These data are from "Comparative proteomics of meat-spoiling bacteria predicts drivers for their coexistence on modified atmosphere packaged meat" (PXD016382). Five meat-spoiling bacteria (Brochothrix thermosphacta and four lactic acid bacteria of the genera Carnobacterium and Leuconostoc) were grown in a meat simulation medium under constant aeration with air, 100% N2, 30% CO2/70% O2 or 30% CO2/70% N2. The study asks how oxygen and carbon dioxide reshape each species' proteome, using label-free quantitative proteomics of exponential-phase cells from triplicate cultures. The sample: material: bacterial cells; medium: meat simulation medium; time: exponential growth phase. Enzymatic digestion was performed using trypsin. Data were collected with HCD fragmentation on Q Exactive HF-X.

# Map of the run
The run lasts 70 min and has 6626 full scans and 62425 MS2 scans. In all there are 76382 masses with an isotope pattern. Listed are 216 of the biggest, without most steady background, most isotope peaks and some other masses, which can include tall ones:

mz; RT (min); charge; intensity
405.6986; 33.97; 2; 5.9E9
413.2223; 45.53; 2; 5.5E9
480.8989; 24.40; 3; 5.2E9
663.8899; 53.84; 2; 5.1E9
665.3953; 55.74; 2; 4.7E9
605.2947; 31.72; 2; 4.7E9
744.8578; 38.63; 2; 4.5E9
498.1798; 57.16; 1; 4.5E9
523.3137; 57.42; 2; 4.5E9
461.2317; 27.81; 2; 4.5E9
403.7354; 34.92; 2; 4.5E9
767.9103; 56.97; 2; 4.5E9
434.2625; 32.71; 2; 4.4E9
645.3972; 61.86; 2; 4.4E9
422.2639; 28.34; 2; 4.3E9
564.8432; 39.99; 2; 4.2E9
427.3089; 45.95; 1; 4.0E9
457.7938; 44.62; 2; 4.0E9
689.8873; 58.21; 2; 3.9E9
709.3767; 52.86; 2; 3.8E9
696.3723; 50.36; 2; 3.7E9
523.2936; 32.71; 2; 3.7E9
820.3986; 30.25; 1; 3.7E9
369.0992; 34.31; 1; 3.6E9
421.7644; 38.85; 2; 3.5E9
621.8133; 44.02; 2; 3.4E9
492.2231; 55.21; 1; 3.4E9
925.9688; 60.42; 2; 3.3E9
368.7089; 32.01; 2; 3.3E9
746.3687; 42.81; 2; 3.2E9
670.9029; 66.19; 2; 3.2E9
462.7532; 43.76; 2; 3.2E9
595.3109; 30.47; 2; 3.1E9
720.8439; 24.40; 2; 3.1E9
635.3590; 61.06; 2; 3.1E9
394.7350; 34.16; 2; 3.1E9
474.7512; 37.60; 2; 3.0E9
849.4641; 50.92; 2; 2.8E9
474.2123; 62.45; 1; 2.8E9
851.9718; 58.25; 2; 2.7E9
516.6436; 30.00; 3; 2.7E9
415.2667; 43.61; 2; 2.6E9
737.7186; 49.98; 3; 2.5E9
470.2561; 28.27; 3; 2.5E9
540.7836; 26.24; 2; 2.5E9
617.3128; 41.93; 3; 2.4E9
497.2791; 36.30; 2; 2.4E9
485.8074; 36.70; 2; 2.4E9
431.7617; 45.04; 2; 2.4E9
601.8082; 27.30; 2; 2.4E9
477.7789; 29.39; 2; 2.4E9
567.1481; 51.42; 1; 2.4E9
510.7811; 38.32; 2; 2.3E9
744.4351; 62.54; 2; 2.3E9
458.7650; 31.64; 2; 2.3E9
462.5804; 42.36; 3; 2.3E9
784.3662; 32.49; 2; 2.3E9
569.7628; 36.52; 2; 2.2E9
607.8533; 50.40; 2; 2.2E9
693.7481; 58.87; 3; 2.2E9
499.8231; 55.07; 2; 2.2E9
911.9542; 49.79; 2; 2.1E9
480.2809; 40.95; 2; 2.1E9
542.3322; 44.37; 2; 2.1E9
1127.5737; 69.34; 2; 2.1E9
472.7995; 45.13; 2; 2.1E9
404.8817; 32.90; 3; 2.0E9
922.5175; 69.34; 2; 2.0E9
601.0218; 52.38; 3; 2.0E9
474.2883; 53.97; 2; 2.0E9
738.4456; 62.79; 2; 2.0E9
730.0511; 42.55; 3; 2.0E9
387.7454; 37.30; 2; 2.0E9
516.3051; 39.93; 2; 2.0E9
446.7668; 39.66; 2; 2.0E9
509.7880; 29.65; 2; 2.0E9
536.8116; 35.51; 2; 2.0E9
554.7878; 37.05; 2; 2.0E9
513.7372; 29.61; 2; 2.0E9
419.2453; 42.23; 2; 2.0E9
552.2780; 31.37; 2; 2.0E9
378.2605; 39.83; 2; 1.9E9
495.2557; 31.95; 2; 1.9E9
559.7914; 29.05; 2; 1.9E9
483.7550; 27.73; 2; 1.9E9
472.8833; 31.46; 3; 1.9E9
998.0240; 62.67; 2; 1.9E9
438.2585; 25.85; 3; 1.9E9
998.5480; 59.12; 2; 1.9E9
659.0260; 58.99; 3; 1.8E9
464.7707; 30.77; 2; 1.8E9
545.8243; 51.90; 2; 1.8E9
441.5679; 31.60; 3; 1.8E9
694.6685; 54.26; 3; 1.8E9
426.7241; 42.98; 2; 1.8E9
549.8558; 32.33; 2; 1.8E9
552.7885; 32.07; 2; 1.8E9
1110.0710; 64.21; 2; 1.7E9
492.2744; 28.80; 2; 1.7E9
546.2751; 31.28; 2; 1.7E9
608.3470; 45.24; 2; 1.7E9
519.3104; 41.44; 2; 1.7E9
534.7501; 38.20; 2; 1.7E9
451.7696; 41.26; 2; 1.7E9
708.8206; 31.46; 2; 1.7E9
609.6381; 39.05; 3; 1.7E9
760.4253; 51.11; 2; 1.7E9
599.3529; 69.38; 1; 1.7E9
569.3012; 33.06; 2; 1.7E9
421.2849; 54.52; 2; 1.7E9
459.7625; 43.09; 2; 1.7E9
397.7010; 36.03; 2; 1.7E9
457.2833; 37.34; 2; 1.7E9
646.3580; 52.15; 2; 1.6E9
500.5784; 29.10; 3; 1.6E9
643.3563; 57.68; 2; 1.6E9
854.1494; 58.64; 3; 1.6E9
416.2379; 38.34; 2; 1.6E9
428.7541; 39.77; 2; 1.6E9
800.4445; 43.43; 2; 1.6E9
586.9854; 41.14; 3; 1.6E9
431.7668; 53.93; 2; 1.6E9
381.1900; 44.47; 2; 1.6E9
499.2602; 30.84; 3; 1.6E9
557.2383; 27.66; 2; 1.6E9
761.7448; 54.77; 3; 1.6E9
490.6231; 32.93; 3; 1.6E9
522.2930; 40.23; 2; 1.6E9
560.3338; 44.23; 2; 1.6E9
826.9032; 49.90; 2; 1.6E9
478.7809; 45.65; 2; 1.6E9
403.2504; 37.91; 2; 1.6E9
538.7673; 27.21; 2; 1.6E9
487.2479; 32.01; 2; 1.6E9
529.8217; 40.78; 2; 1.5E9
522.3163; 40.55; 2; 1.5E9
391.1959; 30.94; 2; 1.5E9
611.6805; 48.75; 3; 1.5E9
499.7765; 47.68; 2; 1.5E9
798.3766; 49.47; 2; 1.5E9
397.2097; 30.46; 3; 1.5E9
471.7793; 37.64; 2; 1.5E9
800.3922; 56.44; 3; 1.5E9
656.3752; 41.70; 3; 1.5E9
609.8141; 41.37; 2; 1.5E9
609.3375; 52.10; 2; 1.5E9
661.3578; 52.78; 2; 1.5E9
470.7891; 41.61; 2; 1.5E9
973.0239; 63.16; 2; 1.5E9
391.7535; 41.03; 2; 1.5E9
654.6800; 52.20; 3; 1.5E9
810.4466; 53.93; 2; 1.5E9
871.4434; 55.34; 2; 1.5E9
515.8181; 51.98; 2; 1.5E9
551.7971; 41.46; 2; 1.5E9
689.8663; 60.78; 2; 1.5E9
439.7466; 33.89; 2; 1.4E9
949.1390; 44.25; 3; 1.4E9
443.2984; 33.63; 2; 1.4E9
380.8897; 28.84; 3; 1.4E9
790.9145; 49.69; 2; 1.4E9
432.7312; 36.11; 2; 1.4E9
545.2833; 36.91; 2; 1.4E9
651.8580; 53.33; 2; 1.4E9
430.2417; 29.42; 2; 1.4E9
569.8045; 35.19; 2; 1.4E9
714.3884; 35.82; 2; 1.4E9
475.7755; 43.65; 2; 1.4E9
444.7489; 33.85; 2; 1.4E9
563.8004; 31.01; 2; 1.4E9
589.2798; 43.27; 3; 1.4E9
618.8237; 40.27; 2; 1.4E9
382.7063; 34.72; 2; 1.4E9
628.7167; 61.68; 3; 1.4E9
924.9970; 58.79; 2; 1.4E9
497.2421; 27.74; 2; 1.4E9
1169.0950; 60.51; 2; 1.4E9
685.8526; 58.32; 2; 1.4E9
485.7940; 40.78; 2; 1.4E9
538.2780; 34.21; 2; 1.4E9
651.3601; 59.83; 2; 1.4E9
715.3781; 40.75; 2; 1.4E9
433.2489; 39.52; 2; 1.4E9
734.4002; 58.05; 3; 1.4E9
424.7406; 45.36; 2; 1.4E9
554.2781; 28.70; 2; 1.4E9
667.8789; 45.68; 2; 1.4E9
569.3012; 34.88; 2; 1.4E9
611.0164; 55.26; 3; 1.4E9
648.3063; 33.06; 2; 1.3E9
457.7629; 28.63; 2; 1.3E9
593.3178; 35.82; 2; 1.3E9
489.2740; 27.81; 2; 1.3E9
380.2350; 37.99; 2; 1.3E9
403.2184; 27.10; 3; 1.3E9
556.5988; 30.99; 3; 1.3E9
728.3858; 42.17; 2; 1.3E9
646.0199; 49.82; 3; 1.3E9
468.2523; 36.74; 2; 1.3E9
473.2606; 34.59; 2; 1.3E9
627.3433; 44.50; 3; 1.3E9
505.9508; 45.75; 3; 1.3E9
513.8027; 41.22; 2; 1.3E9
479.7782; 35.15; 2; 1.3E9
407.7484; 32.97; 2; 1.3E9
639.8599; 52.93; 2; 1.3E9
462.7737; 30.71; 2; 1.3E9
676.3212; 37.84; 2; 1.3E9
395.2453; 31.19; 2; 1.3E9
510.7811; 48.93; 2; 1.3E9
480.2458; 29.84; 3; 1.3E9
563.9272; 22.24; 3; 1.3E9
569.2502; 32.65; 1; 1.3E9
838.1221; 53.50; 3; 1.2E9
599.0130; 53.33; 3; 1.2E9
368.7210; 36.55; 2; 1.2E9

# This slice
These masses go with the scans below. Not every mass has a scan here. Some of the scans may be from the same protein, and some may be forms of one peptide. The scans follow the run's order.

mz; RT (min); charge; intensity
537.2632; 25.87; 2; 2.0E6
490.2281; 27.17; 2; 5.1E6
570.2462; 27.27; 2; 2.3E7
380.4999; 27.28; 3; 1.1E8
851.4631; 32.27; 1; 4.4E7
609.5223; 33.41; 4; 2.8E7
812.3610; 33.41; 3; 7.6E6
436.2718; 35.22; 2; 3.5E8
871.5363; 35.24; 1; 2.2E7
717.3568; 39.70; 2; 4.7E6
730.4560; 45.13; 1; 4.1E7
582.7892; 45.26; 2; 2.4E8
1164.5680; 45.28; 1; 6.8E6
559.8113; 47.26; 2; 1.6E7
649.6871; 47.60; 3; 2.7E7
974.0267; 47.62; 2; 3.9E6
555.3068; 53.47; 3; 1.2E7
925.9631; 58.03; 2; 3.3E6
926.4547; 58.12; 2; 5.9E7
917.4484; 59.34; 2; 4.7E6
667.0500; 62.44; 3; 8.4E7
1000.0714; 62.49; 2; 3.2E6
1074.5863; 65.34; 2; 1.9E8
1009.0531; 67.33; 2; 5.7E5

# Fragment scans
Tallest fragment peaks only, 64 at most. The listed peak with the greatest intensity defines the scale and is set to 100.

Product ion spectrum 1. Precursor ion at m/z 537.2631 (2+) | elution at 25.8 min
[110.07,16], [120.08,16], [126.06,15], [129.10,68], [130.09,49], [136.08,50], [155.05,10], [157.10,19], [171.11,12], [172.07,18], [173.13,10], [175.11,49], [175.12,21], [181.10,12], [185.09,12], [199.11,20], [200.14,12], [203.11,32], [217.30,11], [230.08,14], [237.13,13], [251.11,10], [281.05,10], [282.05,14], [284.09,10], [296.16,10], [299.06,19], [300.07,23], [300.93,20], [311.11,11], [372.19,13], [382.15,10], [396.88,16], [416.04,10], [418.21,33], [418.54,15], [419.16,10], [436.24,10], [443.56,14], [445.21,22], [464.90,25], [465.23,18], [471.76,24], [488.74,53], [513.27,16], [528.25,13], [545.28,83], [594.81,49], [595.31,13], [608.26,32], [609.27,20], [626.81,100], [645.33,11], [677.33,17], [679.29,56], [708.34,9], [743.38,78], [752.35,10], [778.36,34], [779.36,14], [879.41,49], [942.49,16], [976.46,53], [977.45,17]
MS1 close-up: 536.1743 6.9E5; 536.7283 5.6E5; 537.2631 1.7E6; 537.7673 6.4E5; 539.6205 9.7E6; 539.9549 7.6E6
What it could be:
1. PPTVAGTC(+57.02)DR (secure)
Fragment assignments: 175.12 (y1), 296.16 (b3), 488.74 (y9^2), 608.26 (y5), 679.29 (y6), 778.36 (y7), 879.41 (y8), 976.46 (y9)

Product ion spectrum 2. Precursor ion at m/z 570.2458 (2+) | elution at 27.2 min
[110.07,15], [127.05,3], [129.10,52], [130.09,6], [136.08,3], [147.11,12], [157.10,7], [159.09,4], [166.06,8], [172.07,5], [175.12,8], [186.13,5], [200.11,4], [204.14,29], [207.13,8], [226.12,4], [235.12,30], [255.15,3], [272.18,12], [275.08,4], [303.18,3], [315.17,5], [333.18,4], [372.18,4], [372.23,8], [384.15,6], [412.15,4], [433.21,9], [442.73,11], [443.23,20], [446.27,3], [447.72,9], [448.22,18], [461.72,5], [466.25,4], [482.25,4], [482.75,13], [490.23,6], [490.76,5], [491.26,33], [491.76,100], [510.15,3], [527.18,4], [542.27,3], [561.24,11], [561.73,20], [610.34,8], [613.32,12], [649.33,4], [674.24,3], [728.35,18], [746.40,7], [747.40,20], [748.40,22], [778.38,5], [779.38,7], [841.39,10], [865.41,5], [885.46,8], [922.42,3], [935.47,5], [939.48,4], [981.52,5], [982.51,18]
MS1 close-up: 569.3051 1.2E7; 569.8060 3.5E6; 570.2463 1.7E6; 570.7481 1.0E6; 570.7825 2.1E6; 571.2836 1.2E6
What it could be:
1. C(+57.02)GGHDFYQR (secure)
Fragment assignments: 110.07 (immonium H), 136.08 (immonium Y), 175.12 (y1), 275.08 (b3), 303.18 (y2), 384.15 (a4), 412.15 (b4), 433.21 (y6^2), 461.72 (y7^2), 466.25 (y3), 490.23 (y8^2), 527.18 (b5), 561.24 (precursor-H2O^2), 561.73 (precursor-NH3^2), 613.32 (y4), 674.24 (b6), 728.35 (y5), 865.41 (y6), 922.42 (y7)

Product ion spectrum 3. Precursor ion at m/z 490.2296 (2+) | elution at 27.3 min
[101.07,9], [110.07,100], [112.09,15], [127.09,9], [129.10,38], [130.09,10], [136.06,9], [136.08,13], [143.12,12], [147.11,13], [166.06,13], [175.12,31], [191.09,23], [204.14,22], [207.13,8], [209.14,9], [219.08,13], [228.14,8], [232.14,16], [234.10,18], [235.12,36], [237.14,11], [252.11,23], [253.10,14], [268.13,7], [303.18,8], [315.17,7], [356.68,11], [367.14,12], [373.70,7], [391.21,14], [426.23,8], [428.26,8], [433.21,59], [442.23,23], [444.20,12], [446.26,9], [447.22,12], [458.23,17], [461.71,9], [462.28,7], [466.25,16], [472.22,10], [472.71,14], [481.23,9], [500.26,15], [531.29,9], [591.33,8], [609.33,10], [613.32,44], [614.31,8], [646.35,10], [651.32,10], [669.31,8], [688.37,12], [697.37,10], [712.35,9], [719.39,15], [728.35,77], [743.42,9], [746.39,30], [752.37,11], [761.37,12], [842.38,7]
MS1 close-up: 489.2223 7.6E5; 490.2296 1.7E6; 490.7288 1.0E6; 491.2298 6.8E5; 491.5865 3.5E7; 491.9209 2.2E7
Against scan 2, the neutral mass is about 160.03 Da lighter. Shared peaks include scan 2's y1, y2, y3, y4, y5, y6^2 and y7^2. Moved by the same mass: that scan's b4 to 252.11 (b3 here), b5 to 367.14 (b4 here).
What it could be:
1. GGHDFYQR (secure)
Fragment assignments: 101.07 (immonium Q), 110.07 (immonium H), 112.09 (immonium R-NH3), 136.08 (immonium Y), 175.12 (y1), 234.10 (b3-H2O), 252.11 (b3), 303.18 (y2), 367.14 (b4), 433.21 (y6^2), 461.71 (y7^2), 466.25 (y3), 481.23 (precursor-H2O^2), 613.32 (y4), 728.35 (y5)

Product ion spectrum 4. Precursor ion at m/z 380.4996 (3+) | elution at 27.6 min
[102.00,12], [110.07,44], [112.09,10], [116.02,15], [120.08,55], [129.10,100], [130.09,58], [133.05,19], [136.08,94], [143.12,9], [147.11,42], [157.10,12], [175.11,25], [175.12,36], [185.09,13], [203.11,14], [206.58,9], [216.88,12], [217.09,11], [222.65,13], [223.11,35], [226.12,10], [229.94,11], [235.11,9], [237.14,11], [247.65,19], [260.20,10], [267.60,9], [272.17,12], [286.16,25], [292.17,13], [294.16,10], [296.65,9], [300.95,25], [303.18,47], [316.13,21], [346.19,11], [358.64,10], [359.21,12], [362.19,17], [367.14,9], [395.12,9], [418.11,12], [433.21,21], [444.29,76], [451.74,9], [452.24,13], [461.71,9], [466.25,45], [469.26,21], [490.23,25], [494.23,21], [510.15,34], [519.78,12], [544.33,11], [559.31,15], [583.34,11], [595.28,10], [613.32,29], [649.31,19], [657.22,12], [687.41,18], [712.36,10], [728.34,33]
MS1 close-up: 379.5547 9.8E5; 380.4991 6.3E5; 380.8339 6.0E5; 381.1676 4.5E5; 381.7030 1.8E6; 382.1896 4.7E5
The same neutral mass as scan 2, at another charge and at about the same time. The peaks in common include scan 2's y2, y3, y4, y5, y6^2, y7^2 and y8^2.
What it could be:
1. C(+57.02)GGHDFYQR (secure)
Fragment assignments: 110.07 (immonium H), 112.09 (immonium R-NH3), 120.08 (immonium F), 133.05 (a1), 136.08 (immonium Y), 206.58 (b4^2), 286.16 (y2-NH3), 303.18 (y2), 433.21 (y6^2), 461.71 (y7^2), 466.25 (y3), 490.23 (y8^2), 613.32 (y4), 728.34 (y5)

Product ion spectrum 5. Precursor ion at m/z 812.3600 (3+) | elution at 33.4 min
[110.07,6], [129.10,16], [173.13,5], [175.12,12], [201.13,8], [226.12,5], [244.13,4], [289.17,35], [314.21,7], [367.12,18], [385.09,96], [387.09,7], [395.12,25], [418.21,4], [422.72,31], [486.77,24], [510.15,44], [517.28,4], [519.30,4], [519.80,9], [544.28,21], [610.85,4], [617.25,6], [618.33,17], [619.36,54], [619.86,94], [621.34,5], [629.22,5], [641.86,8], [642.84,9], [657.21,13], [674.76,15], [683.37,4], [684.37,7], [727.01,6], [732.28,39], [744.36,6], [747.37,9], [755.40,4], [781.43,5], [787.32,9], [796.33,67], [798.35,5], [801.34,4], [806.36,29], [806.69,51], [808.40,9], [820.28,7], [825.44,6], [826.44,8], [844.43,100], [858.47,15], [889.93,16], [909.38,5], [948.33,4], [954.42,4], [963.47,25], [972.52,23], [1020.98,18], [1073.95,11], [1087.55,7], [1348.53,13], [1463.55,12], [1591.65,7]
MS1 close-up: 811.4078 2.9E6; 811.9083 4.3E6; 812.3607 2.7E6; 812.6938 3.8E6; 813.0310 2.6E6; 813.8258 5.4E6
What it could be:
1. C(+39.99)GGHDFYQREDDKPETVENR (favoured)
Fragment assignments: 110.07 (immonium H), 173.13 (int TV-CO), 175.12 (y1), 201.13 (int TV), 244.13 (int DK), 289.17 (y2), 367.12 (a4), 395.12 (b4), 418.21 (y3), 422.72 (y7^2), 486.77 (y8^2), 510.15 (b5), 517.28 (y4), 544.28 (y9^2), 617.25 (b10^2), 618.33 (y5), 629.22 (a6), 657.21 (b6), 674.76 (b11^2), 732.28 (b12^2), 744.36 (y12^2), 747.37 (y6), 787.32 (b13-H2O^2), 796.33 (b13^2), 806.36 (precursor-H2O^3), 806.69 (precursor-NH3^3), 808.40 (y13^2), 820.28 (b7), 844.43 (y7), 889.93 (y14^2), 909.38 (b15^2), 963.47 (y15^2), 972.52 (y8), 1020.98 (y16^2), 1073.95 (b18^2), 1087.55 (y9), 1348.53 (b11), 1463.55 (b12), 1591.65 (b13)

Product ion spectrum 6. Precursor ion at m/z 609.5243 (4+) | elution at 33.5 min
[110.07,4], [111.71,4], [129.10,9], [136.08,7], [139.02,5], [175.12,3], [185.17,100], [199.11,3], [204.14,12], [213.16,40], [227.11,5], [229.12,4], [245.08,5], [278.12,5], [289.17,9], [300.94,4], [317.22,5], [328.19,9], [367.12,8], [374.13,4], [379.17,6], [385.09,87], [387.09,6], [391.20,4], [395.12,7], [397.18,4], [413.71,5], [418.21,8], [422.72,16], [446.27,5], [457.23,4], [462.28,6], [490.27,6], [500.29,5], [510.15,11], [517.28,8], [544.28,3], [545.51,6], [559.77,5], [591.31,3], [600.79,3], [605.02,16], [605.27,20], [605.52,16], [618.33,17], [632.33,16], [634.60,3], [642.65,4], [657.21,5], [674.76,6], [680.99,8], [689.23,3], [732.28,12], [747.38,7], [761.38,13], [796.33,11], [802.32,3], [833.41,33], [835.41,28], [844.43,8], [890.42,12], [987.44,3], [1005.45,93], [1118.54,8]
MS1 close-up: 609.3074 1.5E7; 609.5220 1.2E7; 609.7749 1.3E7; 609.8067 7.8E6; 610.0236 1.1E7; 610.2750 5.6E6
What it could be:
1. C(+39.99)GGHDFYQREDDKPETVENR (favoured)
Fragment assignments: 110.07 (immonium H), 136.08 (immonium Y), 175.12 (y1), 289.17 (y2), 367.12 (a4), 395.12 (b4), 413.71 (y7-H2O^2), 418.21 (y3), 422.72 (y7^2), 510.15 (b5), 517.28 (y4), 544.28 (y9^2), 605.02 (precursor-H2O^4), 605.27 (precursor-NH3^4), 605.52 (precursor-NH3^4 isotope), 618.33 (y5), 642.65 (y15^3), 674.76 (b11^2), 680.99 (y16^3), 732.28 (b12^2), 747.38 (y6), 796.33 (b13^2), 844.43 (y7)

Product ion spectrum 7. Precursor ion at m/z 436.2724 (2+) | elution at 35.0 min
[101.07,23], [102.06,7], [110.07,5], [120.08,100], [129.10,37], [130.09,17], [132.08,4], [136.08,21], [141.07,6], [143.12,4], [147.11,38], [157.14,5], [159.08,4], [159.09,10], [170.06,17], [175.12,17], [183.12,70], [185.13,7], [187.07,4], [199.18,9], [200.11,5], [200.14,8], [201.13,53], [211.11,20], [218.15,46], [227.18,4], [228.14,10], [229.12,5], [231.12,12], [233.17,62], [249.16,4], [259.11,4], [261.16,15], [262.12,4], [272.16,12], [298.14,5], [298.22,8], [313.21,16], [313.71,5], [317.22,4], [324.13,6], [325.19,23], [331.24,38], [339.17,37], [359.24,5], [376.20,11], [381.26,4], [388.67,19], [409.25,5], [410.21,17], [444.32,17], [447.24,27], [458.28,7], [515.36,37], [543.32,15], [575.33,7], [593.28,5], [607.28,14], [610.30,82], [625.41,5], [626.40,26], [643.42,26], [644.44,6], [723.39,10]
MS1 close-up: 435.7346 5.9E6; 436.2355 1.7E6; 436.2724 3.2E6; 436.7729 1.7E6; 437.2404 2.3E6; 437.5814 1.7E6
What it could be:
1. EVQAIIAK (secure)
Fragment assignments: 101.07 (immonium Q), 102.06 (a1), 129.10 (y1-H2O), 130.09 (y1-NH3), 147.11 (y1), 200.14 (y2-H2O), 201.13 (a2), 211.11 (b2-H2O), 218.15 (y2), 229.12 (b2), 298.22 (int AII), 331.24 (y3), 339.17 (b3-H2O), 410.21 (b4-H2O), 444.32 (y4), 515.36 (y5), 626.40 (y6-NH3), 643.42 (y6)

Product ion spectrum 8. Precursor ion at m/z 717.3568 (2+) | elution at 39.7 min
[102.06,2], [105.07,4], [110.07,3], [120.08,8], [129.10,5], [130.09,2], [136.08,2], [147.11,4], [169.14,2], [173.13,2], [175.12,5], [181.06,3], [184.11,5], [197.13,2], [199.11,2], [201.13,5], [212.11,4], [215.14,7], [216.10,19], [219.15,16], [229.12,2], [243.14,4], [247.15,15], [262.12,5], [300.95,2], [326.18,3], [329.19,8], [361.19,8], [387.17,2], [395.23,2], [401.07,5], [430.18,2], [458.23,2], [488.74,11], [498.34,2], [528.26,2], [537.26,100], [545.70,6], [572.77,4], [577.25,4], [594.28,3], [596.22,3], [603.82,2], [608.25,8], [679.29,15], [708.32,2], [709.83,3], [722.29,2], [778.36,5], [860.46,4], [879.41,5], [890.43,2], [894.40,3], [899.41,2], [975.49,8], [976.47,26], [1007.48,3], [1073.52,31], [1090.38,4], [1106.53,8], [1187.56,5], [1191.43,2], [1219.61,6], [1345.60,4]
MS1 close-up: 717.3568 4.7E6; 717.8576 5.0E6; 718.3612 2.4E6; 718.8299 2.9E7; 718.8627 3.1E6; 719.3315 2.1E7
Relative to scan 1, this peptide measures about 360.19 Da heavier. Shared peaks include that scan's y1, y5, y6, y7, y8, y9 and y9^2.
What it could be:
1. VFNPPTVAGTC(+57.02)DR (secure)
Fragment assignments: 120.08 (immonium F), 173.13 (int TV-CO), 175.12 (y1), 184.11 (int NP-CO), 199.11 (int PT), 201.13 (int TV), 212.11 (int NP), 219.15 (a2), 247.15 (b2), 329.19 (int TVAG), 361.19 (b3), 395.23 (int PPTV), 488.74 (y9^2), 528.26 (y10-H2O^2), 537.26 (y10^2), 594.28 (y11^2), 608.25 (y5), 679.29 (y6), 778.36 (y7), 879.41 (y8), 976.47 (y9), 1073.52 (y10), 1187.56 (y11)

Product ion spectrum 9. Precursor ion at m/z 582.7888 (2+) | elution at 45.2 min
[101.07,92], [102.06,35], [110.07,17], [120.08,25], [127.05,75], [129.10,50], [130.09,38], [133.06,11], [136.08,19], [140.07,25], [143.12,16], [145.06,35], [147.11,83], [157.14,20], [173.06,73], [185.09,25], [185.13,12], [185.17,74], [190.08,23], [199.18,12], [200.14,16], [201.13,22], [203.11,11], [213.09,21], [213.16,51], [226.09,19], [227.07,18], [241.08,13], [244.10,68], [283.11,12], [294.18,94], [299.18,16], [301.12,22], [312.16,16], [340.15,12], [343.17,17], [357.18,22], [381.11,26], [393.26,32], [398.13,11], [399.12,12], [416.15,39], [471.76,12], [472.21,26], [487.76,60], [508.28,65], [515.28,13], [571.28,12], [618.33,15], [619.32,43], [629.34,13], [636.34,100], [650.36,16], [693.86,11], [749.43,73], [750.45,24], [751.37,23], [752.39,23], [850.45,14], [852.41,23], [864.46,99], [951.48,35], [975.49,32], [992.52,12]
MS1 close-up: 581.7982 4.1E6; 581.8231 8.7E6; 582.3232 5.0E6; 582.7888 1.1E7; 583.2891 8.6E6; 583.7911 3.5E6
What it could be:
1. GDQDIQDVFK (secure)
Fragment assignments: 101.07 (immonium Q), 120.08 (immonium F), 129.10 (y1-H2O), 130.09 (y1-NH3), 145.06 (a2), 147.11 (y1), 173.06 (b2), 244.10 (int DQ), 283.11 (b3-H2O), 294.18 (y2), 301.12 (b3), 343.17 (int QDV), 357.18 (int QDI), 398.13 (b4-H2O), 399.12 (b4-NH3), 416.15 (b4), 472.21 (int DQDI), 487.76 (y8-H2O^2), 508.28 (y4), 618.33 (y5-H2O), 619.32 (y5-NH3), 636.34 (y5), 749.43 (y6), 864.46 (y7), 975.49 (y8-NH3), 992.52 (y8)

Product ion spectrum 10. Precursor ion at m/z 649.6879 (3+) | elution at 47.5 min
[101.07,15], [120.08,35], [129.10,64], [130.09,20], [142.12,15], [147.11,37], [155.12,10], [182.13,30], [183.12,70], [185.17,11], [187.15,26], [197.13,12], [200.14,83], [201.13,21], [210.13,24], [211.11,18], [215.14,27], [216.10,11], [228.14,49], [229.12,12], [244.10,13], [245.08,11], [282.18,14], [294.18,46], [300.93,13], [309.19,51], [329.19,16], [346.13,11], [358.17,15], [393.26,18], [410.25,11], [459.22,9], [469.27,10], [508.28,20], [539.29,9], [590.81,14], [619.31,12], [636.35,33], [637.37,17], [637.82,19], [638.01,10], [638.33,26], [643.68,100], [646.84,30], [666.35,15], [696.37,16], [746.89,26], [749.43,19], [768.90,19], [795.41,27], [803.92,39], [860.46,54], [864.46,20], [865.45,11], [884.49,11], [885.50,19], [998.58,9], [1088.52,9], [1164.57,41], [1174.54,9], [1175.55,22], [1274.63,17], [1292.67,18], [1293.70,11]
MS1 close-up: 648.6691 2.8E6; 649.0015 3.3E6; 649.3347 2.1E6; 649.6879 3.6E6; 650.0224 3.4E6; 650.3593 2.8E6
Against scan 9, this peptide measures about 782.48 Da heavier. Shared peaks include scan 9's y1, y2, y4, y5, y6 and y7.
What it could be:
1. QVLNTVKGDQDIQDVFK (secure)
Fragment assignments: 101.07 (a1), 120.08 (immonium F), 129.10 (y1-H2O), 130.09 (y1-NH3), 147.11 (y1), 183.12 (int TV-H2O), 197.13 (y3^2), 200.14 (a2), 201.13 (int TV), 210.13 (b2-H2O), 211.11 (b2-NH3), 216.10 (int NT), 228.14 (b2), 229.12 (int DI), 244.10 (int DQ), 294.18 (y2), 329.19 (int LNT), 393.26 (y3), 469.27 (b9-H2O^2), 508.28 (y4), 539.29 (b5-NH3), 590.81 (b11-H2O^2), 619.31 (y5-NH3), 636.35 (y5), 637.37 (b6-H2O), 643.68 (precursor-H2O^3), 646.84 (y11^2), 696.37 (y12^2), 746.89 (y13^2), 749.43 (y6), 768.90 (b14-H2O^2), 795.41 (y14-NH3^2), 803.92 (y14^2), 860.46 (y15^2), 864.46 (y7), 1164.57 (y10), 1292.67 (y11), 1293.70 (b12-H2O)

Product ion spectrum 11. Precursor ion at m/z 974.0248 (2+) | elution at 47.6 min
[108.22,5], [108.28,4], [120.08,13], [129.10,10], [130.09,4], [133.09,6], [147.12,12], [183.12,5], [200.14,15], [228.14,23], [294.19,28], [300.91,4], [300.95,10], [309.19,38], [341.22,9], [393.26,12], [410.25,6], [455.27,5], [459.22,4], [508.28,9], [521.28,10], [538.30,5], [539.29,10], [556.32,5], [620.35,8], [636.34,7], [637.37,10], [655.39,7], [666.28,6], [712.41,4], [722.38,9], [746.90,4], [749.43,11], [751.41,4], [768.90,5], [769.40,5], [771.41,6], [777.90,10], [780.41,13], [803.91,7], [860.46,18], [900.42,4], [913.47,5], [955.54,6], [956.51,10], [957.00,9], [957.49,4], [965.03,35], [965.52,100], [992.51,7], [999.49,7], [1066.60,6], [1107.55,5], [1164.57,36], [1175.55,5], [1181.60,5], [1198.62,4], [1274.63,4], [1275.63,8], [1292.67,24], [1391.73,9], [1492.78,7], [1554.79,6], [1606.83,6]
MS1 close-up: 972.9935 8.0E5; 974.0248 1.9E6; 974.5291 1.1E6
Same neutral mass as scan 10, at another charge and at about the same time. Shared peaks include that scan's y4, y5, y6, y10, y11, y13^2, y14^2 and y15^2.
What it could be:
1. QVLNTVKGDQDIQDVFK (secure)
Fragment assignments: 120.08 (immonium F), 129.10 (y1-H2O), 130.09 (y1-NH3), 147.12 (y1), 200.14 (a2), 228.14 (b2), 294.19 (y2), 341.22 (b3), 393.26 (y3), 455.27 (b4), 508.28 (y4), 538.30 (b5-H2O), 539.29 (b5-NH3), 556.32 (b5), 636.34 (y5), 637.37 (b6-H2O), 655.39 (b6), 746.90 (y13^2), 749.43 (y6), 768.90 (b14-H2O^2), 769.40 (b14-NH3^2), 777.90 (b14^2), 803.91 (y14^2), 860.46 (y15^2), 955.54 (b9), 965.03 (precursor-H2O^2), 965.52 (precursor-NH3^2), 992.51 (y8), 1107.55 (y9), 1164.57 (y10), 1181.60 (b11-NH3), 1198.62 (b11), 1275.63 (y11-NH3), 1292.67 (y11), 1391.73 (y12), 1492.78 (y13), 1554.79 (b14), 1606.83 (y14)

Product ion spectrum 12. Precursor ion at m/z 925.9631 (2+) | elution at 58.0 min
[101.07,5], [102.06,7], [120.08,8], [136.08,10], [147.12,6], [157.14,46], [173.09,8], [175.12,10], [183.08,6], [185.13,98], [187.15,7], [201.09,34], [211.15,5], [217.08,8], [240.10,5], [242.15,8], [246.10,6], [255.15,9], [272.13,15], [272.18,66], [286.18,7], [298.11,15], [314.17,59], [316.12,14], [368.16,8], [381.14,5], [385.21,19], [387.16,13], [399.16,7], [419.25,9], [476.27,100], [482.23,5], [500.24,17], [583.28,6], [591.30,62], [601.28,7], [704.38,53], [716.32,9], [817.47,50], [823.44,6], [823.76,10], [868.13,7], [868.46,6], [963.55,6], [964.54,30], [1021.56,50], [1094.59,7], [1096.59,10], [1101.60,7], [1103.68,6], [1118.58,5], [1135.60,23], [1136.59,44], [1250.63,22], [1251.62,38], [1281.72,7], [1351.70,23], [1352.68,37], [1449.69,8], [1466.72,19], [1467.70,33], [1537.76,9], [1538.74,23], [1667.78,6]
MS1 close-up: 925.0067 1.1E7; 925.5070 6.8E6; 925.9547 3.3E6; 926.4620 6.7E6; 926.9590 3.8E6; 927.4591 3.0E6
What it could be:
1. LAEADTDNGFLLDGFPR (secure)
Fragment assignments: 102.06 (immonium E), 120.08 (immonium F), 157.14 (a2), 173.09 (int AE-CO), 175.12 (y1), 183.08 (int AE-H2O), 185.13 (b2), 201.09 (int AE), 217.08 (int DT), 255.15 (y2-NH3), 272.13 (int AEA), 272.18 (y2), 286.18 (a3), 298.11 (int EAD-H2O), 314.17 (b3), 316.12 (int EAD), 385.21 (b4), 387.16 (int AEAD), 419.25 (y3), 476.27 (y4), 482.23 (b5-H2O), 500.24 (b5), 583.28 (b6-H2O), 591.30 (y5), 601.28 (b6), 704.38 (y6), 716.32 (b7), 817.47 (y7), 964.54 (y8), 1021.56 (y9), 1118.58 (y10-NH3), 1135.60 (y10), 1250.63 (y11), 1449.69 (y13-NH3), 1466.72 (y13), 1537.76 (y14)

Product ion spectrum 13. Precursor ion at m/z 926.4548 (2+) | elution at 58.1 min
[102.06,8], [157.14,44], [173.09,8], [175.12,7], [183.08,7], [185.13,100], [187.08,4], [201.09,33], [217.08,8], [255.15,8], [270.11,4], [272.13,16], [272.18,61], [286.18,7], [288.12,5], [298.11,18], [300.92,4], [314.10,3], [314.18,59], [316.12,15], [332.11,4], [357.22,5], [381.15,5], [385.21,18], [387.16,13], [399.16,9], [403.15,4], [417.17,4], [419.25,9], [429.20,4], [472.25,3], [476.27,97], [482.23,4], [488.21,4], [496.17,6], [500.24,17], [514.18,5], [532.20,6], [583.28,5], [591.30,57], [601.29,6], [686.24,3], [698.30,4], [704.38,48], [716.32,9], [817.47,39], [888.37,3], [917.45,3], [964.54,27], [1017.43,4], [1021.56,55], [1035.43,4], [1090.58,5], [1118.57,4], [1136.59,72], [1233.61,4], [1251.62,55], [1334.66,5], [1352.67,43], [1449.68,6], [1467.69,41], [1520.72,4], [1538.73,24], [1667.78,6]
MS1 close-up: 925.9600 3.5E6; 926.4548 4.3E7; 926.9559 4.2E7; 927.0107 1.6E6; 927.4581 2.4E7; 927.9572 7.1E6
Relative to scan 12, this peptide measures about 0.98 Da heavier. The peaks in common include that scan's y2, y3, y4, y5, y6, y7, y8 and y9. Shifted by that mass: scan 12's y10 to 1136.59, y11 to 1251.62, y13 to 1467.69, y14 to 1538.73.
What it could be:
1. LAEADTDN(+0.98)GFLLDGFPR (secure)
Fragment assignments: 102.06 (immonium E), 157.14 (a2), 173.09 (int AE-CO), 175.12 (y1), 183.08 (int AE-H2O), 185.13 (b2), 187.08 (int AD), 201.09 (int AE), 217.08 (int DT), 255.15 (y2-NH3), 270.11 (int ADT-H2O), 272.13 (int AEA), 272.18 (y2), 286.18 (a3), 288.12 (int ADT), 298.11 (int EAD-H2O), 314.10 (int DTD-H2O), 314.18 (b3), 316.12 (int EAD), 332.11 (int DTD), 357.22 (a4), 385.21 (b4), 387.16 (int AEAD), 403.15 (int ADTD), 417.17 (int EADT), 419.25 (y3), 472.25 (a5), 476.27 (y4), 482.23 (b5-H2O), 500.24 (b5), 583.28 (b6-H2O), 591.30 (y5), 601.29 (b6), 698.30 (b7-H2O), 704.38 (y6), 716.32 (b7), 817.47 (y7), 888.37 (b9), 917.45 (precursor-H2O^2), 964.54 (y8), 1017.43 (b10-H2O), 1021.56 (y9), 1035.43 (b10), 1118.57 (y10-H2O), 1136.59 (y10), 1233.61 (y11-H2O), 1251.62 (y11), 1334.66 (y12-H2O), 1352.67 (y12), 1449.68 (y13-H2O), 1467.69 (y13), 1520.72 (y14-H2O), 1538.73 (y14), 1667.78 (y15)

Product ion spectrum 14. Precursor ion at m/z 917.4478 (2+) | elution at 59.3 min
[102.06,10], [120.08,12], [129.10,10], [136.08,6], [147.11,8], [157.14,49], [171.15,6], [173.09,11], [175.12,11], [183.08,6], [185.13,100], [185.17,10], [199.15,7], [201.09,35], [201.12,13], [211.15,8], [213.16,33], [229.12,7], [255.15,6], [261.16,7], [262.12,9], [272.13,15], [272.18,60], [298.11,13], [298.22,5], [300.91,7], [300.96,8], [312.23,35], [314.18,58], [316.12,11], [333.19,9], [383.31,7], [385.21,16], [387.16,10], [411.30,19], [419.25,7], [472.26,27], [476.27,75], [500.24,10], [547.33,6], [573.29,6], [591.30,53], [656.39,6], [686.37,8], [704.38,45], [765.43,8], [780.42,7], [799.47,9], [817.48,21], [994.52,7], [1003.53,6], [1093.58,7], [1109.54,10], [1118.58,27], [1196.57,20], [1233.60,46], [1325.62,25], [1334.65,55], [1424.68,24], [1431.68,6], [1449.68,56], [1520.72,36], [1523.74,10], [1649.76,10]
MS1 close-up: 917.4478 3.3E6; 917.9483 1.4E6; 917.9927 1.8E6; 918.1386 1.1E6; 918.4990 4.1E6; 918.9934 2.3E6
Relative to scan 12, this peptide measures about 17.03 Da lighter. Recurring here: scan 12's b4, b5, y1, y2, y3, y4, y5 and y6. Shifted by that mass: that scan's y10 to 1118.58, y11 to 1233.60, y13 to 1449.68, y14 to 1520.72.
What it could be:
1. LAEADTDN(-17.03)GFLLDGFPR (favoured)
Fragment assignments: 102.06 (immonium E), 120.08 (immonium F), 157.14 (a2), 173.09 (int AE-CO), 175.12 (y1), 183.08 (int AE-H2O), 185.13 (b2), 201.09 (int AE), 201.12 (int LD-CO), 229.12 (int LD), 255.15 (y2-NH3), 261.16 (int FL), 272.13 (int AEA), 272.18 (y2), 298.11 (int EAD-H2O), 314.18 (b3), 316.12 (int EAD), 385.21 (b4), 387.16 (int AEAD), 419.25 (y3), 476.27 (y4), 500.24 (b5), 573.29 (y5-H2O), 591.30 (y5), 686.37 (y6-H2O), 704.38 (y6), 1118.58 (y10), 1233.60 (y11), 1334.65 (y12), 1431.68 (y13-H2O), 1449.68 (y13), 1520.72 (y14), 1649.76 (y15)

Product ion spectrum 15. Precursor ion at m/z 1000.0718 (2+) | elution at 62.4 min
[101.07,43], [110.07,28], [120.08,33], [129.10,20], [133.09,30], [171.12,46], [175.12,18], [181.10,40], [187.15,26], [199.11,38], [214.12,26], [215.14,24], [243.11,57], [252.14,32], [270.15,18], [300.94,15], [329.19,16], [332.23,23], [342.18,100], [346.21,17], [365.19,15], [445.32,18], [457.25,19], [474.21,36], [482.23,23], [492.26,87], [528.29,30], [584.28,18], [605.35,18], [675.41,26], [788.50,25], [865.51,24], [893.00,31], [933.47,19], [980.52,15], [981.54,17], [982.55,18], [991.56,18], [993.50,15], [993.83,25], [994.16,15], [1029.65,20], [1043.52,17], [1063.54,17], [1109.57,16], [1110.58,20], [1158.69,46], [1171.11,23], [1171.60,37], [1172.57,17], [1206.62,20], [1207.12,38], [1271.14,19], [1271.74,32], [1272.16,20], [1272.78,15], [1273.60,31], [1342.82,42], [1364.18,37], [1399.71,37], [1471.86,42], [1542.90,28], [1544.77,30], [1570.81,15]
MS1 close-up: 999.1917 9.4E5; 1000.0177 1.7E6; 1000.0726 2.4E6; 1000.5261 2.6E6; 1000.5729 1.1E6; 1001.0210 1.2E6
What it could be:
1. TLNQAEALEQILTELGKK (secure)
Fragment assignments: 101.07 (immonium Q), 129.10 (y1-H2O), 187.15 (a2), 215.14 (b2), 329.19 (b3), 332.23 (y3), 445.32 (y4), 457.25 (b4), 528.29 (b5), 675.41 (y6), 788.50 (y7), 893.00 (y16^2), 991.56 (precursor-NH3^2), 1029.65 (y9), 1158.69 (y10), 1342.82 (y12), 1471.86 (y13), 1542.90 (y14)

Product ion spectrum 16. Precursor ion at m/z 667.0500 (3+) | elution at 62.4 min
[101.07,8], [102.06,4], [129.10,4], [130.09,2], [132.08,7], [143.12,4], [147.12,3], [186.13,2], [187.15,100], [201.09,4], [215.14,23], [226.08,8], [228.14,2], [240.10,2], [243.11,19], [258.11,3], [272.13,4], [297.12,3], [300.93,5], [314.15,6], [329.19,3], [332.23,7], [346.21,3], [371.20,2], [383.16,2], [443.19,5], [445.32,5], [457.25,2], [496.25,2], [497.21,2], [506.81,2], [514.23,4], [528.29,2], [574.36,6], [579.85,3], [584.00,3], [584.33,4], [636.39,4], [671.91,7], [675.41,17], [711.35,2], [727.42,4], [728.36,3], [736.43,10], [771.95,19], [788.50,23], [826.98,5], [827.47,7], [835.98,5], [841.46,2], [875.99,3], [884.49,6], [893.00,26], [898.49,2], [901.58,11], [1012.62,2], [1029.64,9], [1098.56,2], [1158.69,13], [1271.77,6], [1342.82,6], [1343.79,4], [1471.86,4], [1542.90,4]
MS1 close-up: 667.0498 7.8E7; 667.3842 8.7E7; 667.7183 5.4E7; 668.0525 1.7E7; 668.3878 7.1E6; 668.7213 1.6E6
Same neutral mass as scan 15, in a different charge state and at about the same time. Recurring here: that scan's y4, y6, y7, y9, y10, y13, y14 and y16^2.
What it could be:
1. TLNQAEALEQILTELGKK (secure)
Fragment assignments: 101.07 (immonium Q), 102.06 (immonium E), 129.10 (y1-H2O), 130.09 (y1-NH3), 147.12 (y1), 186.13 (int GK), 187.15 (a2), 201.09 (int AE), 215.14 (b2), 228.14 (int LN), 240.10 (int EQ-H2O), 243.11 (int NQ), 258.11 (int EQ), 272.13 (int AEA), 314.15 (int NQA), 329.19 (b3), 332.23 (y3), 371.20 (int LEQ), 443.19 (int NQAE), 445.32 (y4), 506.81 (y9-NH3^2), 528.29 (b5), 574.36 (y5), 579.85 (y10^2), 636.39 (y11^2), 671.91 (y12^2), 675.41 (y6), 727.42 (y13-H2O^2), 736.43 (y13^2), 771.95 (y14^2), 788.50 (y7), 826.98 (y15-H2O^2), 827.47 (y15-NH3^2), 835.98 (y15^2), 841.46 (b8), 884.49 (y16-NH3^2), 893.00 (y16^2), 901.58 (y8), 1012.62 (y9-NH3), 1029.64 (y9), 1098.56 (b10), 1158.69 (y10), 1271.77 (y11), 1471.86 (y13), 1542.90 (y14)

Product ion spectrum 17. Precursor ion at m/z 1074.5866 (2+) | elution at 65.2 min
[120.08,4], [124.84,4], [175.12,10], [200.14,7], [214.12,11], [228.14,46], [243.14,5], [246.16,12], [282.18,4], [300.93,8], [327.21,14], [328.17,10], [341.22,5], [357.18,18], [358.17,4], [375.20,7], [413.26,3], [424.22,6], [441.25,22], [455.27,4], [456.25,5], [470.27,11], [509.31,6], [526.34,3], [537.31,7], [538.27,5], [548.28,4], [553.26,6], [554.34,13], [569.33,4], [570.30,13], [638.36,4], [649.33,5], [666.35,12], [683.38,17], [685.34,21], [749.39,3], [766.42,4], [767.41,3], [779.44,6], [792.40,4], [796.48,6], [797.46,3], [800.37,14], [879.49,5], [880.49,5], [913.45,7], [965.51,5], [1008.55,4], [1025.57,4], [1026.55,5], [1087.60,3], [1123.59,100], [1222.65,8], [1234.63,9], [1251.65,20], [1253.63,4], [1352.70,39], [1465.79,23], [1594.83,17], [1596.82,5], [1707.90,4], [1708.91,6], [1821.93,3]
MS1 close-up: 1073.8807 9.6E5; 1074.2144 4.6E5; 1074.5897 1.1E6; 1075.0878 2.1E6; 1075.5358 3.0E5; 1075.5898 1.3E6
What it could be:
1. INVNLELTQPLLDFYEAR (secure)
Fragment assignments: 120.08 (immonium F), 175.12 (y1), 200.14 (a2), 214.12 (int NV), 228.14 (b2), 243.14 (int LE), 246.16 (y2), 327.21 (b3), 328.17 (int NVN), 357.18 (int NLE), 358.17 (y3-NH3), 375.20 (y3), 413.26 (a4), 424.22 (b4-NH3), 441.25 (b4), 456.25 (int VNLE), 470.27 (int NLEL), 526.34 (a5), 537.31 (b5-NH3), 538.27 (y4), 554.34 (b5), 666.35 (b6-NH3), 683.38 (b6), 685.34 (y5), 749.39 (int PLLDFY), 779.44 (b7-NH3), 800.37 (y6), 880.49 (b8-NH3), 913.45 (y7), 1008.55 (b9-NH3), 1025.57 (b9), 1026.55 (y8), 1123.59 (y9), 1234.63 (y10-NH3), 1251.65 (y10), 1352.70 (y11), 1465.79 (y12), 1594.83 (y13), 1707.90 (y14), 1708.91 (y14 isotope)

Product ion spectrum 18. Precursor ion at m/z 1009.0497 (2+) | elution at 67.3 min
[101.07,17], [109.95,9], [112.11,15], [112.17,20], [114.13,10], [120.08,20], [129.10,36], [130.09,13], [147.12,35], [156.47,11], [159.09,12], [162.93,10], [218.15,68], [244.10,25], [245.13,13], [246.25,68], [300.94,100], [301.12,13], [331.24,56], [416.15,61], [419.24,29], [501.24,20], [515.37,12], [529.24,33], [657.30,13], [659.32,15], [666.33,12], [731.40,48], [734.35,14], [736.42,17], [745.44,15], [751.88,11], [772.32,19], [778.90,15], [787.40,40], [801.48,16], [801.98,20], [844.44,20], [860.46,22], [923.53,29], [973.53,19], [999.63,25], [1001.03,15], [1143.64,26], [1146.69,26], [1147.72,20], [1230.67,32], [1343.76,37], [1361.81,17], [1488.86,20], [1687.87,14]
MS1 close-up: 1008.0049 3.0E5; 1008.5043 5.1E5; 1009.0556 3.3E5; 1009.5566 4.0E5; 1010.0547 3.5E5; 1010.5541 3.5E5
Against scan 9, this peptide measures about 852.52 Da heavier. The peaks in common include that scan's b3, b4 and y1. Shifted by that mass: scan 9's y2 to 1146.69 (y10 here), y5 to 1488.86 (y13 here).
What it could be:
1. GDQDIQDVFKEVQAIIAK (secure)
Fragment assignments: 101.07 (immonium Q), 120.08 (immonium F), 129.10 (y1-H2O), 130.09 (y1-NH3), 147.12 (y1), 218.15 (y2), 301.12 (b3), 331.24 (y3), 416.15 (b4), 501.24 (a5), 529.24 (b5), 657.30 (b6), 736.42 (y13-NH3^2), 751.88 (b13^2), 772.32 (b7), 787.40 (b14^2), 801.48 (y14^2), 801.98 (y14^2 isotope), 999.63 (y9), 1146.69 (y10), 1488.86 (y13)

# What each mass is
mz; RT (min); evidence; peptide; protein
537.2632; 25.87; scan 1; PPTVAGTC(+57.02)DR; adk
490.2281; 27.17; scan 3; GGHDFYQR; adk
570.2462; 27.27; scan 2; C(+57.02)GGHDFYQR; adk
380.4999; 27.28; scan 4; C(+57.02)GGHDFYQR; adk
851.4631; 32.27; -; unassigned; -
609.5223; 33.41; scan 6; C(+39.99)GGHDFYQREDDKPETVENR (uncertain); adk, if the peptide is right
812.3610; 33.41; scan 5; C(+39.99)GGHDFYQREDDKPETVENR (uncertain); adk, if the peptide is right
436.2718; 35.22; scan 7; EVQAIIAK; adk
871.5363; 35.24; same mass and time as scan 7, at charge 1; EVQAIIAK; adk
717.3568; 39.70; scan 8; VFNPPTVAGTC(+57.02)DR; adk
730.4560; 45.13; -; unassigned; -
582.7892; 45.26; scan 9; GDQDIQDVFK; adk
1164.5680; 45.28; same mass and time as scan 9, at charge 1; GDQDIQDVFK; adk
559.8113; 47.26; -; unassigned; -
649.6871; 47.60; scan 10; QVLNTVKGDQDIQDVFK; adk
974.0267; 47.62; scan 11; QVLNTVKGDQDIQDVFK; adk
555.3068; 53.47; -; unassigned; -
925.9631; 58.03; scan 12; LAEADTDNGFLLDGFPR; adk
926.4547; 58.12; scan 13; LAEADTDN(+0.98)GFLLDGFPR; adk
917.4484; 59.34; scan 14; LAEADTDN(-17.03)GFLLDGFPR (uncertain); adk, if the peptide is right
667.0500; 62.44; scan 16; TLNQAEALEQILTELGKK; adk
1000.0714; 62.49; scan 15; TLNQAEALEQILTELGKK; adk
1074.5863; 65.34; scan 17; INVNLELTQPLLDFYEAR; adk
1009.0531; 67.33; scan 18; GDQDIQDVFKEVQAIIAK; adk

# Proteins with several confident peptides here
- Scans 1, 2, 3, 4, 7, 8, 9, 10, 11, 12, 13, 15, 16, 17 and 18: 11 peptides of Adenylate kinase (adk, A0AAW9JXV1). These scans cover residues 72-106, 140-161 and 173-215 of its 215 residues. Scans 5, 6 and 14 may belong here too.